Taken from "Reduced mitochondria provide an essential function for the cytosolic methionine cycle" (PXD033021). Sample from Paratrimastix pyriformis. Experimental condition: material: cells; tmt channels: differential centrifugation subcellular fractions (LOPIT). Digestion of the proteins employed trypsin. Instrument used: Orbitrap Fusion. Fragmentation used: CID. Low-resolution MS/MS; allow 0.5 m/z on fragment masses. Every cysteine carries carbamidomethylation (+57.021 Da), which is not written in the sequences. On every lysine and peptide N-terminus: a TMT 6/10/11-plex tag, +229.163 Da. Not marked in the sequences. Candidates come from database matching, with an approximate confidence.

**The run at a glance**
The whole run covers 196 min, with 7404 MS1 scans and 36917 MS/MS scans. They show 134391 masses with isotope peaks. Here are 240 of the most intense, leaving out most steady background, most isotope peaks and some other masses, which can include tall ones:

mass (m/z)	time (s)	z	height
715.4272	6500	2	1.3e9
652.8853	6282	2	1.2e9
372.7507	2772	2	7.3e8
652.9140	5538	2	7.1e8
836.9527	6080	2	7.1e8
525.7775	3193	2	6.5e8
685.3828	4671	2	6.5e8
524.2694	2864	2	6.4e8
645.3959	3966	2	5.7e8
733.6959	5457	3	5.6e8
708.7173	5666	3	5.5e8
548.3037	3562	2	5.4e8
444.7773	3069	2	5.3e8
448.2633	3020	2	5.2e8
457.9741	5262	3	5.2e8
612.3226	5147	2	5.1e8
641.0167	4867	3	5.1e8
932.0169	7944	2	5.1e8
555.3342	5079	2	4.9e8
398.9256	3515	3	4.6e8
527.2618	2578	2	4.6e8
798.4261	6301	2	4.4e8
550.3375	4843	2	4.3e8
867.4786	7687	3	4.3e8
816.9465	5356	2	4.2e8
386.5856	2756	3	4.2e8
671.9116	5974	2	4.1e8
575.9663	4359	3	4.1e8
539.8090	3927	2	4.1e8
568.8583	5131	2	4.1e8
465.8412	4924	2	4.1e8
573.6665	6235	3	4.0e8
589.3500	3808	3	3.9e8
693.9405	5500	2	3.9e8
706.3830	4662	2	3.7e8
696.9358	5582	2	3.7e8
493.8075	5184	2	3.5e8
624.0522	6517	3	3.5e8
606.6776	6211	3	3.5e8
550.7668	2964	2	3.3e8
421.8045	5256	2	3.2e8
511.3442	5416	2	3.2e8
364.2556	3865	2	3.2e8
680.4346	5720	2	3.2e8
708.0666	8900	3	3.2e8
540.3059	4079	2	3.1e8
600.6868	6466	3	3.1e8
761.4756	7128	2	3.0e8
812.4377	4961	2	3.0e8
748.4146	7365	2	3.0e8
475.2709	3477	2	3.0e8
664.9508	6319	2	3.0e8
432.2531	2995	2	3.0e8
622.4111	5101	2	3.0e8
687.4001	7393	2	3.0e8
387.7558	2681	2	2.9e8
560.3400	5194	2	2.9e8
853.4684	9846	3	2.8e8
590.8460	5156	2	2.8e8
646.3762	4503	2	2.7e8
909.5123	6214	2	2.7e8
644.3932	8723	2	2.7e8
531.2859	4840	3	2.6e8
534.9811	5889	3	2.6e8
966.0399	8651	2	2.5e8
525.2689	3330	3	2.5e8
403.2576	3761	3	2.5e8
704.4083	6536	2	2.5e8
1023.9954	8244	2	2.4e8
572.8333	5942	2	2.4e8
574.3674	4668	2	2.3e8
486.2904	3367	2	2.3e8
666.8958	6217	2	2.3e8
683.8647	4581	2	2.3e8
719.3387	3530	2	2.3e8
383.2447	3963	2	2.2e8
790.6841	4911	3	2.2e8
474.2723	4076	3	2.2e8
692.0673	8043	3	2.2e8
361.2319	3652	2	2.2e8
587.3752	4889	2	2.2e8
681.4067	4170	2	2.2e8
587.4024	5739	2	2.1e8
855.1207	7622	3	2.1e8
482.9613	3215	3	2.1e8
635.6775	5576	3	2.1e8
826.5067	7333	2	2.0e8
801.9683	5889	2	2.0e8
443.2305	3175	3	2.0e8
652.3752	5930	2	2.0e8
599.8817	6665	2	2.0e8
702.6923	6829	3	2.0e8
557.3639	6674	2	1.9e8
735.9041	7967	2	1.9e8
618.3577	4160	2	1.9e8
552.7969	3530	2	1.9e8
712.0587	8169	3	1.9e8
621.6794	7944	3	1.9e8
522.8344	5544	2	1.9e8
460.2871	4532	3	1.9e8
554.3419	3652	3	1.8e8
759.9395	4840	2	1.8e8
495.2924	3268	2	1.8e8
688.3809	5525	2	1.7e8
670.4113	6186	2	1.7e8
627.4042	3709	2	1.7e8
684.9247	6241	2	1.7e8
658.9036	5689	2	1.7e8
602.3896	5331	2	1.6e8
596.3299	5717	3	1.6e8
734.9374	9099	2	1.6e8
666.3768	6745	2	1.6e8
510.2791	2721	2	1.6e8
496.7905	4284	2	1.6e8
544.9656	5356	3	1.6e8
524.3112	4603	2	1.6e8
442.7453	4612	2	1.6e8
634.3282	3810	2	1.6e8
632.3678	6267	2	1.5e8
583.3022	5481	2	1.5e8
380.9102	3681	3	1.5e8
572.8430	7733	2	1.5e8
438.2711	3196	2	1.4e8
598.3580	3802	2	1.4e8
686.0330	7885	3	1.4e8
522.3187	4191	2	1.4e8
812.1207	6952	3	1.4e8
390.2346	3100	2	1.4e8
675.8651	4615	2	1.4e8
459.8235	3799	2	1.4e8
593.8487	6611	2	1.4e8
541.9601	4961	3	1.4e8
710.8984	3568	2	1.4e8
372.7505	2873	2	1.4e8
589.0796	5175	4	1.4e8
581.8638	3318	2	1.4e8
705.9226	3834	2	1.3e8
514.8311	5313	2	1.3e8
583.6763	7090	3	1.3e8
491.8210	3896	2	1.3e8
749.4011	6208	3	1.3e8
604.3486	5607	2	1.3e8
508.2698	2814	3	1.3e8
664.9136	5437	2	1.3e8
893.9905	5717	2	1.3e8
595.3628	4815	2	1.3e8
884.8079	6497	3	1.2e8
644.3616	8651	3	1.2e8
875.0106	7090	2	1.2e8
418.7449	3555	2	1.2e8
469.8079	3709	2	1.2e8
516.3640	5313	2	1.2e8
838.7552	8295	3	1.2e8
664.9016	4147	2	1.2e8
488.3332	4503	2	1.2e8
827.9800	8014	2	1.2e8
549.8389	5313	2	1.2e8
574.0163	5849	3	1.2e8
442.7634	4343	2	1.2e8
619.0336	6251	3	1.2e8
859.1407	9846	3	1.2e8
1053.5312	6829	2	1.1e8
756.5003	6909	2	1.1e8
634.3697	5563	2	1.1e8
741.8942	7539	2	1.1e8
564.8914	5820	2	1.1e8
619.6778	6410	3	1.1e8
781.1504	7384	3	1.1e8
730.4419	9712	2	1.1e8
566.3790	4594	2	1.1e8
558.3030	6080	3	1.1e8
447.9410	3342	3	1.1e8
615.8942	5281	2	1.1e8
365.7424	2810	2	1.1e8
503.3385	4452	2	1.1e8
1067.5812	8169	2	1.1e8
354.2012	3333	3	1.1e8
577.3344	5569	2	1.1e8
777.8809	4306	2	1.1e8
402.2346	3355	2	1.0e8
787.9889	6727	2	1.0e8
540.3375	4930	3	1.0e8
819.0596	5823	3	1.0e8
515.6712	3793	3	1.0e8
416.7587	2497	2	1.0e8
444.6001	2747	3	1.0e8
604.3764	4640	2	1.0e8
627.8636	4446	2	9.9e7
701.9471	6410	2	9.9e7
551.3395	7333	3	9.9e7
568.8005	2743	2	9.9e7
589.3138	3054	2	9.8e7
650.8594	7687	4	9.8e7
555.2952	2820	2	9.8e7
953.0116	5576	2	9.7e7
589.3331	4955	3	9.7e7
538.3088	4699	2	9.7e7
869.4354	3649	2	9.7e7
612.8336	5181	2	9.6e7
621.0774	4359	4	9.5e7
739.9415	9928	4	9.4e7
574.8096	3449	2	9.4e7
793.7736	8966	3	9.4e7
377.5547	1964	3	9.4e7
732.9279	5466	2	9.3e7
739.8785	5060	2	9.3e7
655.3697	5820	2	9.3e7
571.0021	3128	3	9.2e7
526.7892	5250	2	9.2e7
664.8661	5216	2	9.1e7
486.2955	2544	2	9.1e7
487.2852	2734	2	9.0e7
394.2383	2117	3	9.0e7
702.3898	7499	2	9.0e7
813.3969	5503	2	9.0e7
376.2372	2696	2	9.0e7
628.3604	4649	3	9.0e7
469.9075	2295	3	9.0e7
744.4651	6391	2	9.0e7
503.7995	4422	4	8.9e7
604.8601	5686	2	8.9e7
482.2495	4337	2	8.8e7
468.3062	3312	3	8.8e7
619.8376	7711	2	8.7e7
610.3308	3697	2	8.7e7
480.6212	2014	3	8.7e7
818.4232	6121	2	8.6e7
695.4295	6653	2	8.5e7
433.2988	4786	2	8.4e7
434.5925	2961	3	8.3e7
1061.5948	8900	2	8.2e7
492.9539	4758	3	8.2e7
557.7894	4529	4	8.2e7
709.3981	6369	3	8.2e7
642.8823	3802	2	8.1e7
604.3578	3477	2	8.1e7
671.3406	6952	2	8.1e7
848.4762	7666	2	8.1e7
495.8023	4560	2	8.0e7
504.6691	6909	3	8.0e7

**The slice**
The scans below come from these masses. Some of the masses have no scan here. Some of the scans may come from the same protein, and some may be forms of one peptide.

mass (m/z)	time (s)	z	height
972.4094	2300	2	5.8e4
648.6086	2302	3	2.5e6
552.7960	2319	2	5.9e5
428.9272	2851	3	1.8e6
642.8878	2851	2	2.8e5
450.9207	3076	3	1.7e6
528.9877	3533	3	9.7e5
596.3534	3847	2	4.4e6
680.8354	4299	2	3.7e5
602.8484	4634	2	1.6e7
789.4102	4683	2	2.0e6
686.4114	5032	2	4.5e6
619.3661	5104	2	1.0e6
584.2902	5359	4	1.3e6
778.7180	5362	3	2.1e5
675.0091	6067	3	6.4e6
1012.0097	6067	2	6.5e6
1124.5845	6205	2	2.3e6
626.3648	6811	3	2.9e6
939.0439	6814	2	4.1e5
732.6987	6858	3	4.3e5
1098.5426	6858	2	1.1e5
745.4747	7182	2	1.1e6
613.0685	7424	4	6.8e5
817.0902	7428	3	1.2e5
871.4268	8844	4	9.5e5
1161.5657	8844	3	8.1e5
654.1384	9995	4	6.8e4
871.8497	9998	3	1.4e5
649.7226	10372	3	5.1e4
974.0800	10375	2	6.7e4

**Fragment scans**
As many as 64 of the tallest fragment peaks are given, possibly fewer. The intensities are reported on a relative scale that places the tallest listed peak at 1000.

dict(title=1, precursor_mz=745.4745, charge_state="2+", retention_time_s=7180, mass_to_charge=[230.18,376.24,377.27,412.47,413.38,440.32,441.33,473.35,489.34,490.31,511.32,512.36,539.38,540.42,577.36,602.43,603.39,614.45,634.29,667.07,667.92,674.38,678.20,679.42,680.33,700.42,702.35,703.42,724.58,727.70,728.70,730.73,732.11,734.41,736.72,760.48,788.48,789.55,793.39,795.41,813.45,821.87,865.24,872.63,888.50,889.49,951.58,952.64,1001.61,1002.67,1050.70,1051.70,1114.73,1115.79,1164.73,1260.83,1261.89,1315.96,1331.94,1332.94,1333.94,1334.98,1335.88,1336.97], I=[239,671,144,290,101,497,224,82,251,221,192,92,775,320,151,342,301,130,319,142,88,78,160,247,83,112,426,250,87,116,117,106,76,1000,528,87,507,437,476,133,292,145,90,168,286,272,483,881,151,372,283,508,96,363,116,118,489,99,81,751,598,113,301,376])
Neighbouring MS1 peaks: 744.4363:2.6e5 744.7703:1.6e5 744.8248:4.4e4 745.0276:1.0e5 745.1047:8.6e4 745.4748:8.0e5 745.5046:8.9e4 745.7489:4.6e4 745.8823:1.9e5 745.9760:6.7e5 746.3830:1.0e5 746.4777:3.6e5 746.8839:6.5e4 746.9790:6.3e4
Leading candidate: PIVYGELLK
Confidence: secure, 99%
Interpreted peaks:
376.24  y1
377.27  y1+i
440.32  b2
489.34  y2
511.32  a3
539.38  b3
540.42  b3+i
602.43  y3
674.38  a4
702.35  b4
703.42  b4+i
736.72  precursor-18^2
788.48  y5
888.50  b6
951.58  y6
1001.61  b7
1050.70  y7
1114.73  b8

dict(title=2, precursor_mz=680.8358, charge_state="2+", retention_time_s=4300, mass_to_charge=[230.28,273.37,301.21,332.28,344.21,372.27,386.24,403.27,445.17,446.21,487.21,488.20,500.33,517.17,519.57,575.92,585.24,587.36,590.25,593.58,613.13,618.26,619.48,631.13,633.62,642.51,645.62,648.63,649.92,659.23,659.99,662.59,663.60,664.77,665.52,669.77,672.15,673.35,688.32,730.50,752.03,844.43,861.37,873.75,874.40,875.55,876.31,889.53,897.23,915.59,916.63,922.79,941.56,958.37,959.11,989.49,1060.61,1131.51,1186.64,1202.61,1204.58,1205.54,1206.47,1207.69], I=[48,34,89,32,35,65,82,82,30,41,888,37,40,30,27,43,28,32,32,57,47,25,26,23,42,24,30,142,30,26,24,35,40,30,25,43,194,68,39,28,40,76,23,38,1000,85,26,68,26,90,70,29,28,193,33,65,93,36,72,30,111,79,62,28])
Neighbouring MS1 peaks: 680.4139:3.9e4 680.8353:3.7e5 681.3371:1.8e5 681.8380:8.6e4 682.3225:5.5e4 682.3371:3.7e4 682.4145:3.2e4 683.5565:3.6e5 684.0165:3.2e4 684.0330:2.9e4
Leading candidate: AADWGNNPMR
Confidence: secure, 99%
Interpreted peaks:
301.21  b1
344.21  a2
372.27  b2
386.24  y3-17
403.27  y3
487.21  b3
488.20  b3+i
500.33  y4-17
517.17  y4
672.15  precursor-18^2
673.35  b4
688.32  y6
730.50  b5
844.43  b6
874.40  y7
875.55  y7+i
958.37  b7
989.49  y8
1060.61  y9
1186.64  b9

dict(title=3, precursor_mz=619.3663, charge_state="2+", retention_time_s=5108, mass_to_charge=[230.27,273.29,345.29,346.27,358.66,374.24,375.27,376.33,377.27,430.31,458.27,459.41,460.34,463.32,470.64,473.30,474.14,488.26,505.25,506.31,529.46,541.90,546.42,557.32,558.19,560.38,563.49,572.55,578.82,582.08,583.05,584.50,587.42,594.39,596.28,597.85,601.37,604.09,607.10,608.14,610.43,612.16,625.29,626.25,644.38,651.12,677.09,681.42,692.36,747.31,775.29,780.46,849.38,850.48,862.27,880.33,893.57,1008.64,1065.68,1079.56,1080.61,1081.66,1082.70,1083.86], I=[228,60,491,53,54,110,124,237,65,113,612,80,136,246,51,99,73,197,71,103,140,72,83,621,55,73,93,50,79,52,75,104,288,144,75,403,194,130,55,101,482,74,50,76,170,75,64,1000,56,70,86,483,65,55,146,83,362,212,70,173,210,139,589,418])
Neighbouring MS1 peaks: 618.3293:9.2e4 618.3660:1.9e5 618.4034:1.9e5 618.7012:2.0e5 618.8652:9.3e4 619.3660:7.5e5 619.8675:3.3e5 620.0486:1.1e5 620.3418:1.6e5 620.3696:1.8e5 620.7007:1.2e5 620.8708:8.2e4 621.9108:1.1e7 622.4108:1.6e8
Leading candidate: DLVSMSK
Confidence: secure, 99%
Interpreted peaks:
345.29  b1
376.33  y1
377.27  y1+i
430.31  a2
458.27  b2
459.41  b2+i
463.32  y2
529.46  a3
557.32  b3
558.19  b3+i
594.39  y3
610.43  precursor-18^2
644.38  b4
681.42  y4
775.29  b5
780.46  y5
893.57  y6

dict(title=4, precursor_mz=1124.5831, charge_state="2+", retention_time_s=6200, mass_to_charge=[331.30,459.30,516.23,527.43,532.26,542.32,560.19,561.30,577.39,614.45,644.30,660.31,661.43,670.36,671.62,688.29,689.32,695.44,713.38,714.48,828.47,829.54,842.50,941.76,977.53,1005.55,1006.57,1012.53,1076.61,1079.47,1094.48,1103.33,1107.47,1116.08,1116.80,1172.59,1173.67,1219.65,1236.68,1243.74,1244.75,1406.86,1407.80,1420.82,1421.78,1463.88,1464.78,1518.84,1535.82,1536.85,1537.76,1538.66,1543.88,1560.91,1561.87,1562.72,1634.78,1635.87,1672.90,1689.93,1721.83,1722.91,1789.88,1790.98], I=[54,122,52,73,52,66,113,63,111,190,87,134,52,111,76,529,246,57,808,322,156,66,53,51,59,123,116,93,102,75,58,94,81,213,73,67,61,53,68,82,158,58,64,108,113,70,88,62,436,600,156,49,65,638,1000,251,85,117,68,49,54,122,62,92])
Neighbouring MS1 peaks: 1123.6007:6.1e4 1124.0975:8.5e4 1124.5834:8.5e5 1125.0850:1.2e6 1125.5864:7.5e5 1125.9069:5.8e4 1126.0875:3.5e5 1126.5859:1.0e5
Leading candidate: TQTQPGYACAIDVSPAALR
Confidence: secure, 99%
Interpreted peaks:
331.30  b1
459.30  b2
527.43  y5
532.26  a3
542.32  b3-18
560.19  b3
614.45  y6
660.31  a4
670.36  b4-18
671.62  b4-17
688.29  b4
689.32  b4+i
695.44  y7-18
713.38  y7
714.48  y7+i
828.47  y8
829.54  y8+i
842.50  b6
941.76  y9
977.53  a7
1005.55  b7
1012.53  y10
1076.61  b8
1172.59  y11
1173.67  y11+i
1219.65  b9-17
1236.68  b9
1243.74  y12
1406.86  y13
1420.82  b11
1421.78  b11+i
1463.88  y14
1518.84  b12-17
1535.82  b12
1543.88  y15-17
1560.91  y15
1634.78  b13
1721.83  b14
1789.88  y17
1790.98  a15

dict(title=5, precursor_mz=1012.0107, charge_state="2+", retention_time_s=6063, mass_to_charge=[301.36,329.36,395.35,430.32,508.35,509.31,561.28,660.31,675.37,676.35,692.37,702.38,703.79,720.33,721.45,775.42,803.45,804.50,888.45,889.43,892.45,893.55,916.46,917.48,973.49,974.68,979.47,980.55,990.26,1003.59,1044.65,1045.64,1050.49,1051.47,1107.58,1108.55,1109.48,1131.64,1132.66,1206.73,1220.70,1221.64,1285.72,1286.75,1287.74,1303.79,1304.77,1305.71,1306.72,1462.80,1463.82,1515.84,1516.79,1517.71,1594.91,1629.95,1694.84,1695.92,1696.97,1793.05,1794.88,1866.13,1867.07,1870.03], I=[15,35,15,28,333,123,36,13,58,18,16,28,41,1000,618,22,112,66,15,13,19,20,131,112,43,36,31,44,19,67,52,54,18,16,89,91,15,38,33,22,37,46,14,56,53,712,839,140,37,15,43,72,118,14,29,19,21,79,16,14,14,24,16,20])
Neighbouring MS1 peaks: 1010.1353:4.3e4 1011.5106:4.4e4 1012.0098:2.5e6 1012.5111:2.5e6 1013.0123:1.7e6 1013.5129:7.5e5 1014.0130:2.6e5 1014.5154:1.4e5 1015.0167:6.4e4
Leading candidate: VTMNQIGASGDPDLYGR
Confidence: secure, 99%
Interpreted peaks:
329.36  b1
430.32  b2
508.35  y4
509.31  y4+i
561.28  b3
675.37  b4
676.35  b4+i
702.38  y6-18
720.33  y6
775.42  a5
803.45  b5
804.50  b5+i
916.46  b6
973.49  b7
979.47  y9
1044.65  b8
1107.58  y11
1131.64  b9
1132.66  b9+i
1220.70  y12
1285.72  b11-18
1286.75  b11-17
1287.74  b11-17+i
1303.79  b11
1515.84  b13
1694.84  y16

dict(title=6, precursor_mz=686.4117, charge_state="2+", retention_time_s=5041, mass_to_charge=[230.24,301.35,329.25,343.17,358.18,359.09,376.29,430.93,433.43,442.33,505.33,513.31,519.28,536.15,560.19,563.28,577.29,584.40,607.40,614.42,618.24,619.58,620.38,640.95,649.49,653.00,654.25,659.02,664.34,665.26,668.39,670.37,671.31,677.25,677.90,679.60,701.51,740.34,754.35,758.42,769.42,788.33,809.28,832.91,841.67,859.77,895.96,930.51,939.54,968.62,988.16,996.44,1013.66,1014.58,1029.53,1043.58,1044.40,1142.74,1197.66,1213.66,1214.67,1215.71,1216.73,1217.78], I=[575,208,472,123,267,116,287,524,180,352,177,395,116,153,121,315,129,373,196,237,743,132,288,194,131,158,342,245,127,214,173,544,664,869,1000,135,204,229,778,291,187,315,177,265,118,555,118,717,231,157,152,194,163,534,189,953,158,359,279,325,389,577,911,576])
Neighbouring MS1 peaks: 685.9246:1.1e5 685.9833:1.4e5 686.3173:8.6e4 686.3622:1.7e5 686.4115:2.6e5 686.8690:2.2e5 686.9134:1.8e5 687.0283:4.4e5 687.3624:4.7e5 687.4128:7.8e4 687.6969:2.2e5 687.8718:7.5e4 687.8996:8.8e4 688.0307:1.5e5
Leading candidate: VLAASSPISAAR
Confidence: secure, 99%
Interpreted peaks:
301.35  a1
329.25  b1
442.33  b2
513.31  b3
584.40  b4
614.42  y6
671.31  b5
677.25  precursor-18^2
701.51  y7
758.42  b6
788.33  y8
930.51  y10
968.62  b8
1043.58  y11
1044.40  y11+i
1197.66  b11

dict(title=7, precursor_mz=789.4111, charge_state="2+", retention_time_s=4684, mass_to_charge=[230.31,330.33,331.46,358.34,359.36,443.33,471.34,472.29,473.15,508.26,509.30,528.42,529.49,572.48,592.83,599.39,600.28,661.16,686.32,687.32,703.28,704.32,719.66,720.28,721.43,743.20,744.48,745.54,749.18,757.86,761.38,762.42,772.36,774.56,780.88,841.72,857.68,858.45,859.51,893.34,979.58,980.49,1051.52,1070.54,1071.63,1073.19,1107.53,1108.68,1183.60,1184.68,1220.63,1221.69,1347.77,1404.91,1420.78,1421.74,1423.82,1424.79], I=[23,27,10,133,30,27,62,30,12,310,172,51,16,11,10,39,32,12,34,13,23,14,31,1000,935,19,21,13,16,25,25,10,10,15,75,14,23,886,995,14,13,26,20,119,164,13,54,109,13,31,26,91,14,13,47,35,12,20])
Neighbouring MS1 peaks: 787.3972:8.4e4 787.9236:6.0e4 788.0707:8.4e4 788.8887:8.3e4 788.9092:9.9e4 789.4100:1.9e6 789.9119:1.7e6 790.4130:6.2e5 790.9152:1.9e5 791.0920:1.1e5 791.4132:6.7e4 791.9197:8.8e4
Against scan 5, the neutral mass is about 445.20 Da lighter. Shared peaks include scan 5's y4, y6, y11 and y12. Shifted by that mass: that scan's b5 to 358.34 (b1 here), b6 to 471.34 (b2 here), b7 to 528.42 (b3 here), b8 to 599.39 (b4 here), b9 to 686.32 (b5 here).
Leading candidate: QIGASGDPDLYGR
Confidence: secure, 99%
Interpreted peaks:
330.33  a1
358.34  b1
359.36  b1+i
443.33  a2
471.34  b2
508.26  y4
528.42  b3
529.49  b3+i
599.39  b4
686.32  b5
687.32  b5+i
703.28  y6-17
720.28  y6
858.45  b7
1070.54  b9
1107.53  y11
1183.60  b10
1220.63  y12

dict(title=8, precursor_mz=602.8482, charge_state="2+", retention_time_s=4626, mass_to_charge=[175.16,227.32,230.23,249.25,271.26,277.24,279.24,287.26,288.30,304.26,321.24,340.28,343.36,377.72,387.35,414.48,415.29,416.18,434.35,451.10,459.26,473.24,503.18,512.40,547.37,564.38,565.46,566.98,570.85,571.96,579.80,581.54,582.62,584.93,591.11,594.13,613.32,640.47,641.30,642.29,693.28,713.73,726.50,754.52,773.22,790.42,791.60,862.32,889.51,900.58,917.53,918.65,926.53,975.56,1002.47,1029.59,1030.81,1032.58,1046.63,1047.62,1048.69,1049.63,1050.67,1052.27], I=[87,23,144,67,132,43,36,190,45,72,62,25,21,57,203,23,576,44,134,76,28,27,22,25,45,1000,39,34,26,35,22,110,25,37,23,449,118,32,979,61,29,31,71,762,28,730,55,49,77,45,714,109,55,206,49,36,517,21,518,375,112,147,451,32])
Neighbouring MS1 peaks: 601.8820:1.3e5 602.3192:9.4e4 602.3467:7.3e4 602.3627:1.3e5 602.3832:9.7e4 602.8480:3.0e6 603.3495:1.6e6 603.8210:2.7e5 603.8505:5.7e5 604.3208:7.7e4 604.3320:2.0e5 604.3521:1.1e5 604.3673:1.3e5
Leading candidate: GQPELYLR
Confidence: secure, 99%
Interpreted peaks:
175.16  y1
271.26  y2-17
287.26  b1
387.35  a2
415.29  b2
416.18  b2+i
434.35  y3-17
512.40  b3
547.37  y4-17
564.38  y4
565.46  y4+i
594.13  precursor-18^2
613.32  a4
641.30  b4
642.29  b4+i
693.28  y5
726.50  a5
754.52  b5
790.42  y6
791.60  y6+i
889.51  a6
917.53  b6
1030.81  b7

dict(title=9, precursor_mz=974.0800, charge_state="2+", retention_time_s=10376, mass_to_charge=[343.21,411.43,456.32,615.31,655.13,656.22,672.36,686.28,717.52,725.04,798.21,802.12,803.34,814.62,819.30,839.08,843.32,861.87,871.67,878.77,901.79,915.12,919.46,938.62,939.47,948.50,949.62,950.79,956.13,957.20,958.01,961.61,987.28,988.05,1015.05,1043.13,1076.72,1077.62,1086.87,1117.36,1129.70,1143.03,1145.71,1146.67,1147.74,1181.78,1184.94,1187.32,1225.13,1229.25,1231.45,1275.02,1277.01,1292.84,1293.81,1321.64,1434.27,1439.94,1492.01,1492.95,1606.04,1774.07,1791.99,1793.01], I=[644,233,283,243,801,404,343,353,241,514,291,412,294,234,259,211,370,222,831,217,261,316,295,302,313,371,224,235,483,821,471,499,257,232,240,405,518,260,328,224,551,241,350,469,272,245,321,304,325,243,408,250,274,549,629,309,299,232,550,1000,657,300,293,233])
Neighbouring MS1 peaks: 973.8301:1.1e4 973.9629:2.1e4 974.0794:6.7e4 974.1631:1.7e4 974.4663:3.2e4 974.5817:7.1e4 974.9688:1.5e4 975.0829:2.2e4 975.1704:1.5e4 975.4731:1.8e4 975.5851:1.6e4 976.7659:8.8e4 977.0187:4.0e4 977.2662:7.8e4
Leading candidate: LISEFQEFPIILIR
Confidence: probable, 90%
Interpreted peaks:
343.21  b1
456.32  b2
672.36  b4
819.30  b5
871.67  y7
919.46  a6
1076.72  b7
1077.62  b7+i
1492.01  y12

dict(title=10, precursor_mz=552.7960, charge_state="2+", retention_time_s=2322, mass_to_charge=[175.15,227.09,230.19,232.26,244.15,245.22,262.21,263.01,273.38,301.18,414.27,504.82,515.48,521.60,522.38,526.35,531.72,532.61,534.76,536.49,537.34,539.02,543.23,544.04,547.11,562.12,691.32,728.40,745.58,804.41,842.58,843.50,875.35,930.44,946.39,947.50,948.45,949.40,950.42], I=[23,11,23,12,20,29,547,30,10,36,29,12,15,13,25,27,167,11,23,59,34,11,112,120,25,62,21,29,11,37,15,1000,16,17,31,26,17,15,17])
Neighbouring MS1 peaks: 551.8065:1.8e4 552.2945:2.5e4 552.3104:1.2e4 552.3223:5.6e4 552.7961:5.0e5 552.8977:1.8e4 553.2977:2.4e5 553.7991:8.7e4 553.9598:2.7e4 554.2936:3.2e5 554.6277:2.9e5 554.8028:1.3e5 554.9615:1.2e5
Leading candidate: ALEGQDSR
Confidence: secure, 99%
Interpreted peaks:
175.15  y1
262.21  y2
301.18  b1
414.27  b2
543.23  b3
544.04  precursor-18^2
562.12  y5
691.32  y6
728.40  b5
804.41  y7
843.50  b6
930.44  b7

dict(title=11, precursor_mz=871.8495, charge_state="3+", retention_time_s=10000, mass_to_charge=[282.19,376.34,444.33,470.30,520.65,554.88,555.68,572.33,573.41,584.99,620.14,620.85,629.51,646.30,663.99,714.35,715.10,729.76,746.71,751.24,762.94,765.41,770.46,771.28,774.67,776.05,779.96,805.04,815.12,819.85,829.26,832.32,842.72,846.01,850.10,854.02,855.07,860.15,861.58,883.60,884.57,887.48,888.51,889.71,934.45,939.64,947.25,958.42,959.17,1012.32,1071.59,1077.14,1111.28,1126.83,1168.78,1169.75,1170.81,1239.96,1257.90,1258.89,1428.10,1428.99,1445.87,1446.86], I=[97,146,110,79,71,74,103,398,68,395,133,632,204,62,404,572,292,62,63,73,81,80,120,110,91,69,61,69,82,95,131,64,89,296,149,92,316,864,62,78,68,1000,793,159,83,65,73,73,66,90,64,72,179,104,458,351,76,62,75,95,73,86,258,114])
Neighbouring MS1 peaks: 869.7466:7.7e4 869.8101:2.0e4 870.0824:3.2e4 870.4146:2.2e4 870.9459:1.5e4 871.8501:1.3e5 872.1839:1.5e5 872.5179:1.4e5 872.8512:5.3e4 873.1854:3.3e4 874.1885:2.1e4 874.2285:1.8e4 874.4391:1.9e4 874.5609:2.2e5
Leading candidate: AGVLSLLSSSISTPLAPSMPVK
Confidence: probable, 90%
Interpreted peaks:
376.34  y1
444.33  y6^2
572.33  y3
573.41  y3+i
584.99  y9^2
629.51  b11^2 or a5
663.99  b12-18^2
714.35  b13-18^2
762.94  b14-18^2
770.46  b6
855.07  b16-18^2
883.60  b7
887.48  y6
947.25  b18-18^2
958.42  y7
1071.59  y8
1168.78  y9
1169.75  y9+i
1257.90  b11
1445.87  b13
1446.86  b13+i

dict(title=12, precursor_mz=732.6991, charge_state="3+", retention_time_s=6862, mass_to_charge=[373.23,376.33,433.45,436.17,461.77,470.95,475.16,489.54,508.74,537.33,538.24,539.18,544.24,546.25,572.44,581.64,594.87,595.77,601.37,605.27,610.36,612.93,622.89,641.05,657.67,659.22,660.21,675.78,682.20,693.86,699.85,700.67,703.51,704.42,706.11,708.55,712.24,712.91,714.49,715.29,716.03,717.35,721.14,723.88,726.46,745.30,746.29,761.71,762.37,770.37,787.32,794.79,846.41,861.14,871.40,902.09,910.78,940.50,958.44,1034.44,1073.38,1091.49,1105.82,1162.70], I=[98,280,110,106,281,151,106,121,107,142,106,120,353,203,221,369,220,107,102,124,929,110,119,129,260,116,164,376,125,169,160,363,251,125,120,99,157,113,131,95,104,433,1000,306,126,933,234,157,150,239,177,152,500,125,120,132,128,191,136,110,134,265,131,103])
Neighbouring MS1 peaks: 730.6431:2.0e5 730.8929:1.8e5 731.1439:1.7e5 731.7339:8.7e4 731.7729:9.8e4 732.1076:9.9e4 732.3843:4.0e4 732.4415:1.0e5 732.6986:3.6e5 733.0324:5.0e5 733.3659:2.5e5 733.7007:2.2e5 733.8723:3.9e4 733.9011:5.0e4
Leading candidate: AINLETSFGGMTPESQER
Confidence: secure, 99%
Interpreted peaks:
546.25  y10^2
581.64  b9^2
610.36  b10^2
675.78  b11^2
717.35  b12-18^2
726.46  b12^2
745.30  y6
746.29  y6+i
770.37  b5
846.41  y7
871.40  b6
940.50  b7-18
958.44  b7
1034.44  y9
1091.49  y10
1162.70  b9

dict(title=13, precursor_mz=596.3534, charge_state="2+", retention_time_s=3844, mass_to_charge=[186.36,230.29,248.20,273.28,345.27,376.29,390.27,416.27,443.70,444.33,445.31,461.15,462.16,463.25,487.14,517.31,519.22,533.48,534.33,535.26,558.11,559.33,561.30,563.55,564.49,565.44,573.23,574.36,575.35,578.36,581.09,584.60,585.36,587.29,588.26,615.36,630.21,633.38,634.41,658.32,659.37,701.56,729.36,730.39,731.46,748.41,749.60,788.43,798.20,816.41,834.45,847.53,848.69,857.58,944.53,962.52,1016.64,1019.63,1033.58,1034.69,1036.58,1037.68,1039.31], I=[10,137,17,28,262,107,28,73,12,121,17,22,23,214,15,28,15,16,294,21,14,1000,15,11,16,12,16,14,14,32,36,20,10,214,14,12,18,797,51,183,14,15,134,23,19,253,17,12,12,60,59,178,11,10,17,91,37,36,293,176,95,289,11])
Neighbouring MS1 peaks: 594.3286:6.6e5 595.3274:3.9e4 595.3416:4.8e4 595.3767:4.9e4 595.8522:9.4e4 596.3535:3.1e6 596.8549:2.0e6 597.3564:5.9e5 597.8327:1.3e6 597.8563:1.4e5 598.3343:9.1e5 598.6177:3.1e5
Leading candidate: DVDVASK
Confidence: secure, 99%
Interpreted peaks:
345.27  b1
376.29  y1
416.27  a2
444.33  b2
463.25  y2
517.31  y3-17
534.33  y3
535.26  y3+i
559.33  b3
587.29  precursor-18^2
633.38  y4
634.41  y4+i
658.32  b4
659.37  b4+i
729.36  b5
748.41  y5
749.60  y5+i
816.41  b6
847.53  y6
848.69  y6+i

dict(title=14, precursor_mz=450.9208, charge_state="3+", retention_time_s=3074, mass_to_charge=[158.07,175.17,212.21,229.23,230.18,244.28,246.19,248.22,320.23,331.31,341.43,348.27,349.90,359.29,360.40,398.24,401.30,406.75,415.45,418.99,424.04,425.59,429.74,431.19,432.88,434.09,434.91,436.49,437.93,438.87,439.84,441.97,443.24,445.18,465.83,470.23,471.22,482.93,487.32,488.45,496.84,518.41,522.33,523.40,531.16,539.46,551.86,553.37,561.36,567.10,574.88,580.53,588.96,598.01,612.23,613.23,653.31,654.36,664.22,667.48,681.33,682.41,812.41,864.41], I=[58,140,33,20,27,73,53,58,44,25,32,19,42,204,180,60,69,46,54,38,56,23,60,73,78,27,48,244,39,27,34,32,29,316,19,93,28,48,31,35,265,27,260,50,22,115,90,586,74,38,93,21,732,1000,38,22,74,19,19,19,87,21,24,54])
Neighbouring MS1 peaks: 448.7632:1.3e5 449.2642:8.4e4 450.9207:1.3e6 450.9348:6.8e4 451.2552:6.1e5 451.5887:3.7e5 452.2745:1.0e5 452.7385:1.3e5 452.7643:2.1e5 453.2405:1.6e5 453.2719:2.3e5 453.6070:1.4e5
Leading candidate: TRPNMYLAR
Confidence: secure, 99%
Interpreted peaks:
175.17  y1
246.19  y2
331.31  b1
349.90  b4^2
359.29  y3
415.45  b5^2
432.88  y7^2
445.18  precursor-18^3
470.23  b2-17
471.22  b2-17+i
487.32  b2
496.84  b6^2
522.33  y4
523.40  y4+i
553.37  b7^2
588.96  b8^2
653.31  y5
654.36  y5+i
681.33  b4-17
682.41  b4-17+i
864.41  y7

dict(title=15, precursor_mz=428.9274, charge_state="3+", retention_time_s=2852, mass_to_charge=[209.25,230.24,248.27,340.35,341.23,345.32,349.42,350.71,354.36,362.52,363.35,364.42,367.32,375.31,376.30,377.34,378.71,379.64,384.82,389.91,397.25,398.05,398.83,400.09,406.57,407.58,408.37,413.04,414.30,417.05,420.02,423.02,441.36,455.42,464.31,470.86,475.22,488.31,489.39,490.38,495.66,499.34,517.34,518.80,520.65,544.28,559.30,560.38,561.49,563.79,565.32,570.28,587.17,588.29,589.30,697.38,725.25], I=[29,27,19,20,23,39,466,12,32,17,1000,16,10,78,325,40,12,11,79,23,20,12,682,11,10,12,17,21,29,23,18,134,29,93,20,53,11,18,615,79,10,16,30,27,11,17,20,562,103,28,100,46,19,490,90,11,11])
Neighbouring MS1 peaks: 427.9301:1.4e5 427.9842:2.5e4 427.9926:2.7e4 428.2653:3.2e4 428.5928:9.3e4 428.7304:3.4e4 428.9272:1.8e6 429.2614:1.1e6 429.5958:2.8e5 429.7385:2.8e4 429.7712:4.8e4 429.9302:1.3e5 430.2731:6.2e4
Leading candidate: DATAHALK
Confidence: secure, 99%
Interpreted peaks:
345.32  b1
349.42  y4^2
363.35  b5^2
376.30  y1
377.34  y1+i
384.82  y5^2
398.83  b6^2
423.02  precursor-18^3
455.42  b7^2
470.86  y7^2
489.39  y2
490.38  y2+i
517.34  b3
560.38  y3
561.49  y3+i
570.28  b4-18
588.29  b4
589.30  b4+i

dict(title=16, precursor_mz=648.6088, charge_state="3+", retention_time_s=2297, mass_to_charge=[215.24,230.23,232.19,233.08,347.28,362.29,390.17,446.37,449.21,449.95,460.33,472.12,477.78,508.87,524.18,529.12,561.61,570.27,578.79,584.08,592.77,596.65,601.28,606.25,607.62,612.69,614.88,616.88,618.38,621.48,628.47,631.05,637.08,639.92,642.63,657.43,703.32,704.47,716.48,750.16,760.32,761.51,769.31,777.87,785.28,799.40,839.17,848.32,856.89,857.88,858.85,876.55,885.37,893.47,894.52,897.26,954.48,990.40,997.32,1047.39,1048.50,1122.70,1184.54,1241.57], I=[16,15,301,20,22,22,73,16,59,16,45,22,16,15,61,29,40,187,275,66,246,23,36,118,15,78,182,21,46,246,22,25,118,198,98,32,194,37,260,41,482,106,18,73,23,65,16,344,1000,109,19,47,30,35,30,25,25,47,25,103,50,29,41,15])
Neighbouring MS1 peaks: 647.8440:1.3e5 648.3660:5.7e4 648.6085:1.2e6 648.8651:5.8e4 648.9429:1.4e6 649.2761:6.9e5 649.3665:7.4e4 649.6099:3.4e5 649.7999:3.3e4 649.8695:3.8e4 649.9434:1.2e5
Leading candidate: CPNDCNGHGPCVDGR
Confidence: secure, 99%
Interpreted peaks:
232.19  y2
347.28  y3
362.29  a1
390.17  b1
449.21  y8^2
524.18  b7^2
592.77  b8^2
601.28  b3
606.25  y5
614.88  y11^2
621.48  b9^2
642.63  precursor-18^3
703.32  y6
704.47  y6+i
716.48  b4
760.32  y7
761.51  y7+i
777.87  y14^2
799.40  b12^2
856.89  b13^2
885.37  b14^2
897.26  y8
954.48  y9
990.40  b6
1047.39  b7
1048.50  b7+i
1184.54  b8
1241.57  b9

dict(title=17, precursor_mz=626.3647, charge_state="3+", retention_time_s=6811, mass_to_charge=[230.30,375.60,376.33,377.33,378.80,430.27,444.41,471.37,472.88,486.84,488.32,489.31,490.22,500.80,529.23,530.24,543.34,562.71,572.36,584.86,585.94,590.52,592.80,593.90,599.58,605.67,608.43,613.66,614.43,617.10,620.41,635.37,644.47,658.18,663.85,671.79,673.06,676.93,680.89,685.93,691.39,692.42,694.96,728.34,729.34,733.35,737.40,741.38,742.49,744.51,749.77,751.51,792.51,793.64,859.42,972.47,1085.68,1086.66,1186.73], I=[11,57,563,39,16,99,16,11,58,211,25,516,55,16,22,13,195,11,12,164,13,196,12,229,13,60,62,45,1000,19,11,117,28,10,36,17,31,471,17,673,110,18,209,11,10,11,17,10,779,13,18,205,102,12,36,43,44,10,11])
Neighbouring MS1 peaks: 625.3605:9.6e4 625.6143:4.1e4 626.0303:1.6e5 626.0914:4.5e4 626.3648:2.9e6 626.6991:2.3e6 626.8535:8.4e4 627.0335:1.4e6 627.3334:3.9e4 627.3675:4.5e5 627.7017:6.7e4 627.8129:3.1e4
Leading candidate: HYVDDLLTTTLK
Confidence: secure, 99%
Interpreted peaks:
376.33  y1
377.33  y1+i
430.27  b5^2
486.84  b6^2
489.31  y2
490.22  y2+i
543.34  b7^2
584.86  b8-18^2
590.52  y3
593.90  b8^2
635.37  b9-18^2
644.47  b9^2
685.93  b10-18^2
691.39  y4
692.42  y4+i
694.96  b10^2
742.49  b11-18^2
751.51  b11^2
792.51  y5
793.64  y5+i
859.42  b5
972.47  b6
1085.68  b7
1086.66  b7+i

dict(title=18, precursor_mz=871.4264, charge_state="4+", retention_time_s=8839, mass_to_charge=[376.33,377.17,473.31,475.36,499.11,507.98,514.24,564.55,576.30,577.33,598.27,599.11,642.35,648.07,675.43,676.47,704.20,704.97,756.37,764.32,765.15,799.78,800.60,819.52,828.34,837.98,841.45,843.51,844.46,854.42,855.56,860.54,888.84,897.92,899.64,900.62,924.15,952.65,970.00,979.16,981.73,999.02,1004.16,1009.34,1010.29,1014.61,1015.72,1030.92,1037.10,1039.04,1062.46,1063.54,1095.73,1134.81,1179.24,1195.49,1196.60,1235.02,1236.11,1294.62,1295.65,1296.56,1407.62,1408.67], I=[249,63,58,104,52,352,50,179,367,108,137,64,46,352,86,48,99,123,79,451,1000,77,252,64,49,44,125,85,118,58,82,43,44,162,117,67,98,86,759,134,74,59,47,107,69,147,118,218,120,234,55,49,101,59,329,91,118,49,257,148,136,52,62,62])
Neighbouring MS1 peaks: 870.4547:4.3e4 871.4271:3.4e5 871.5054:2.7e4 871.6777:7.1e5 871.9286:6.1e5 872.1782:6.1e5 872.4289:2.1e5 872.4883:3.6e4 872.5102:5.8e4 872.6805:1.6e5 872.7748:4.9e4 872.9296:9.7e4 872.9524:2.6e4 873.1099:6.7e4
Leading candidate: CQCSDEWVLDDCSAPFGVLPNQVTVK
Confidence: secure, 99%
Interpreted peaks:
376.33  y1
377.17  y1+i
475.36  y2
507.98  y7^2
564.55  y8^2
576.30  y3
577.33  y3+i
598.27  b7^2
642.35  y10^2
648.07  b8^2
675.43  y4
676.47  y4+i
764.32  y12^2
765.15  b4
843.51  y14^2
899.64  y6-18 or b12^2
1009.34  b6
1010.29  b6+i
1014.61  y7
1015.72  y7+i
1039.04  y17^2
1195.49  b7
1235.02  b19^2
1294.62  b8
1295.65  b8+i
1407.62  b9
1408.67  b9+i

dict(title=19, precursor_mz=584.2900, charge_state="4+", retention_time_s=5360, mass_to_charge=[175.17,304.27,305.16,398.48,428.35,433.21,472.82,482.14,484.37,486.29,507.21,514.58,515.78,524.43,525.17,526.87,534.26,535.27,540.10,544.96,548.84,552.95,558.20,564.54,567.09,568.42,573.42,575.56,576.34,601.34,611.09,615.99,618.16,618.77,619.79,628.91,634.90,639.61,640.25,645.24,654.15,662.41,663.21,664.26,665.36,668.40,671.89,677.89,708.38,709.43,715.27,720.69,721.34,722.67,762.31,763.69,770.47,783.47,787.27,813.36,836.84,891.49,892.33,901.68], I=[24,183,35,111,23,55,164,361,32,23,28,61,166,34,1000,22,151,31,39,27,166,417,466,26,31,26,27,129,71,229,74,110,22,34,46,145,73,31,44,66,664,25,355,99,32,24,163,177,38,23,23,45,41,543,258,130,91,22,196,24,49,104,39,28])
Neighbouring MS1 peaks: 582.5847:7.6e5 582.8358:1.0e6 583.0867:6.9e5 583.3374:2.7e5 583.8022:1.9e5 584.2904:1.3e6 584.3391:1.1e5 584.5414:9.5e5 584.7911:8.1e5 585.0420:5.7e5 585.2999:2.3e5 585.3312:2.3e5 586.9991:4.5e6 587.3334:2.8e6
Leading candidate: VYFRPPDMAHEVETEER
Confidence: secure, 99%
Interpreted peaks:
175.17  y1
304.27  y2
398.48  b4^2
433.21  y3
482.14  b10^3
525.17  b11^3
534.26  y4
535.27  y4+i
552.95  b7^2
558.20  b12^3
601.34  b13^3
615.99  y10^2
654.15  b9^2
663.21  y5
664.26  y5+i
677.89  b15^3
722.67  b10^2
762.31  y6
770.47  y13^2
787.27  b11^2
891.49  y7
892.33  y7+i

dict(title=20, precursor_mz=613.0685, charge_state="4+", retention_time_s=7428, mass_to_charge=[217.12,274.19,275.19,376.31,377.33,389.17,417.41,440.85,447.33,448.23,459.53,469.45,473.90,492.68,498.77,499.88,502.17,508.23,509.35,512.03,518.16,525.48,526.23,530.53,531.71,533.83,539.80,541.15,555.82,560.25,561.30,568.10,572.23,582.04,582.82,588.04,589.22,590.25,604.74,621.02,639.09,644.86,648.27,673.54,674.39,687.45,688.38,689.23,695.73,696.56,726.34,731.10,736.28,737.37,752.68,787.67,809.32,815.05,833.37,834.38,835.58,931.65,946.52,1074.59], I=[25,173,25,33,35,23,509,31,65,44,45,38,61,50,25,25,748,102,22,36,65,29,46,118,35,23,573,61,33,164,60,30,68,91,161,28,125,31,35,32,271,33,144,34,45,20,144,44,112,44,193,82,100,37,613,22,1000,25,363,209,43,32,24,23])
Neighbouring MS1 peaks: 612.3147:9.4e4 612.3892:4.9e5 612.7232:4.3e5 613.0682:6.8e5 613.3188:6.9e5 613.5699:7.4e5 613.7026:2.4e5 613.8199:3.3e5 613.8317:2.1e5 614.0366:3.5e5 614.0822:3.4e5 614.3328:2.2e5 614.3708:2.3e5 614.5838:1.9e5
Leading candidate: YDYHAFHIVQLPFAEDVR
Confidence: secure, 99%
Interpreted peaks:
274.19  y2
389.17  y3
417.41  y7^2
502.17  b10^3
508.23  b2
509.35  b2+i
518.16  y4
539.80  b11^3
582.04  b7^2
589.22  y5
590.25  y5+i
648.27  y16^3
688.38  b9^2
726.34  b16^3
736.28  y6
737.37  y6+i
752.68  b10^2
809.32  b11^2
833.37  y7
834.38  y7+i
946.52  y8
1074.59  y9

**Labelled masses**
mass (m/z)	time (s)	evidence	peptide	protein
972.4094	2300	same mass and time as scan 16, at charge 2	CPNDCNGHGPCVDGR	EGF-like domain-containing protein (A0ABQ8UMT4)
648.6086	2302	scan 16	CPNDCNGHGPCVDGR	EGF-like domain-containing protein (A0ABQ8UMT4)
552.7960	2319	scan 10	ALEGQDSR	Synapsin IIb (A0ABQ8UXV6)
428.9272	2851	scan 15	DATAHALK	Pre-mRNA-processing factor 39 (A0ABQ8UTA6)
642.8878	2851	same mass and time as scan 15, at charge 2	DATAHALK	Pre-mRNA-processing factor 39 (A0ABQ8UTA6)
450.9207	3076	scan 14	TRPNMYLAR	Pre-mRNA-processing factor 39 (A0ABQ8UTA6)
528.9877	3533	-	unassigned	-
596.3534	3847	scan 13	DVDVASK	EGF-like domain-containing protein (A0ABQ8UMT4)
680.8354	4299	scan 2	AADWGNNPMR	Pre-mRNA-processing factor 39 (A0ABQ8UTA6)
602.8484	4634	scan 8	GQPELYLR	EGF-like domain-containing protein (A0ABQ8UMT4)
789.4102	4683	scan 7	QIGASGDPDLYGR	EGF-like domain-containing protein (A0ABQ8UMT4)
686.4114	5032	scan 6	VLAASSPISAAR	Pre-mRNA-processing factor 39 (A0ABQ8UTA6)
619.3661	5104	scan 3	DLVSMSK	X-ray repair cross-complementing protein 5 (A0ABQ8UHH6)
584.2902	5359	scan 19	VYFRPPDMAHEVETEER	X-ray repair cross-complementing protein 5 (A0ABQ8UHH6)
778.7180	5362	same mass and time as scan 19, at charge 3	VYFRPPDMAHEVETEER	X-ray repair cross-complementing protein 5 (A0ABQ8UHH6)
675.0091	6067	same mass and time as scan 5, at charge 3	VTMNQIGASGDPDLYGR	EGF-like domain-containing protein (A0ABQ8UMT4)
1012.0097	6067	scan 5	VTMNQIGASGDPDLYGR	EGF-like domain-containing protein (A0ABQ8UMT4)
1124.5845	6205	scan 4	TQTQPGYACAIDVSPAALR	EGF-like domain-containing protein (A0ABQ8UMT4)
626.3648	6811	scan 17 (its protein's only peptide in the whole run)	HYVDDLLTTTLK	Dynein outer arm light chain (A0ABQ8ULG1) (rests on one peptide)
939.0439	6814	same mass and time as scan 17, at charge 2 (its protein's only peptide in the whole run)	HYVDDLLTTTLK	Dynein outer arm light chain (A0ABQ8ULG1) (rests on one peptide)
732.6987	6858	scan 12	AINLETSFGGMTPESQER	Pre-mRNA-processing factor 39 (A0ABQ8UTA6)
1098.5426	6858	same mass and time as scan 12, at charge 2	AINLETSFGGMTPESQER	Pre-mRNA-processing factor 39 (A0ABQ8UTA6)
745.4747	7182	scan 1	PIVYGELLK	Synapsin IIb (A0ABQ8UXV6)
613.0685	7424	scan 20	YDYHAFHIVQLPFAEDVR	X-ray repair cross-complementing protein 5 (A0ABQ8UHH6)
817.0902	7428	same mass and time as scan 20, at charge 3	YDYHAFHIVQLPFAEDVR	X-ray repair cross-complementing protein 5 (A0ABQ8UHH6)
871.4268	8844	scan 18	CQCSDEWVLDDCSAPFGVLPNQVTVK	EGF-like domain-containing protein (A0ABQ8UMT4)
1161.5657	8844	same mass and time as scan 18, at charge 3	CQCSDEWVLDDCSAPFGVLPNQVTVK	EGF-like domain-containing protein (A0ABQ8UMT4)
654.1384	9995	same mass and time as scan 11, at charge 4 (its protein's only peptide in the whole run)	AGVLSLLSSSISTPLAPSMPVK	Ca2+:Cation Antiporter (A0ABQ8UBL4) (rests on one peptide)
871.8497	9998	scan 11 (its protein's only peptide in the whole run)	AGVLSLLSSSISTPLAPSMPVK	Ca2+:Cation Antiporter (A0ABQ8UBL4) (rests on one peptide)
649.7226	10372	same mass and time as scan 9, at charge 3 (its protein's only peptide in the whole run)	LISEFQEFPIILIR	Spindle assembly abnormal protein 6 (A0ABQ8UTF6) (rests on one peptide)
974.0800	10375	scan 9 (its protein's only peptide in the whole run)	LISEFQEFPIILIR	Spindle assembly abnormal protein 6 (A0ABQ8UTF6) (rests on one peptide)

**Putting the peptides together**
- Scans 1 and 10: 2 peptides of Synapsin IIb (PAPYR_168, A0ABQ8UXV6). These scans cover residues 85-92 and 119-127 of its 364 residues.
- Scans 2, 6, 12, 14 and 15: 5 peptides of Pre-mRNA-processing factor 39 (PAPYR_997, A0ABQ8UTA6). These scans cover residues 214-230, 411-428, 436-447 and 459-468 of its 588 residues.
- Scans 3, 19 and 20: 3 peptides of X-ray repair cross-complementing protein 5 (PAPYR_6894, A0ABQ8UHH6). These scans cover residues 401-417, 426-432 and 554-571 of its 1000 residues.
- Scans 4, 5, 7, 8, 13, 16 and 18: 7 peptides of EGF-like domain-containing protein (PAPYR_5068, A0ABQ8UMT4). These scans cover residues 92-108, 266-284, 346-353 and 704-751 of its 852 residues.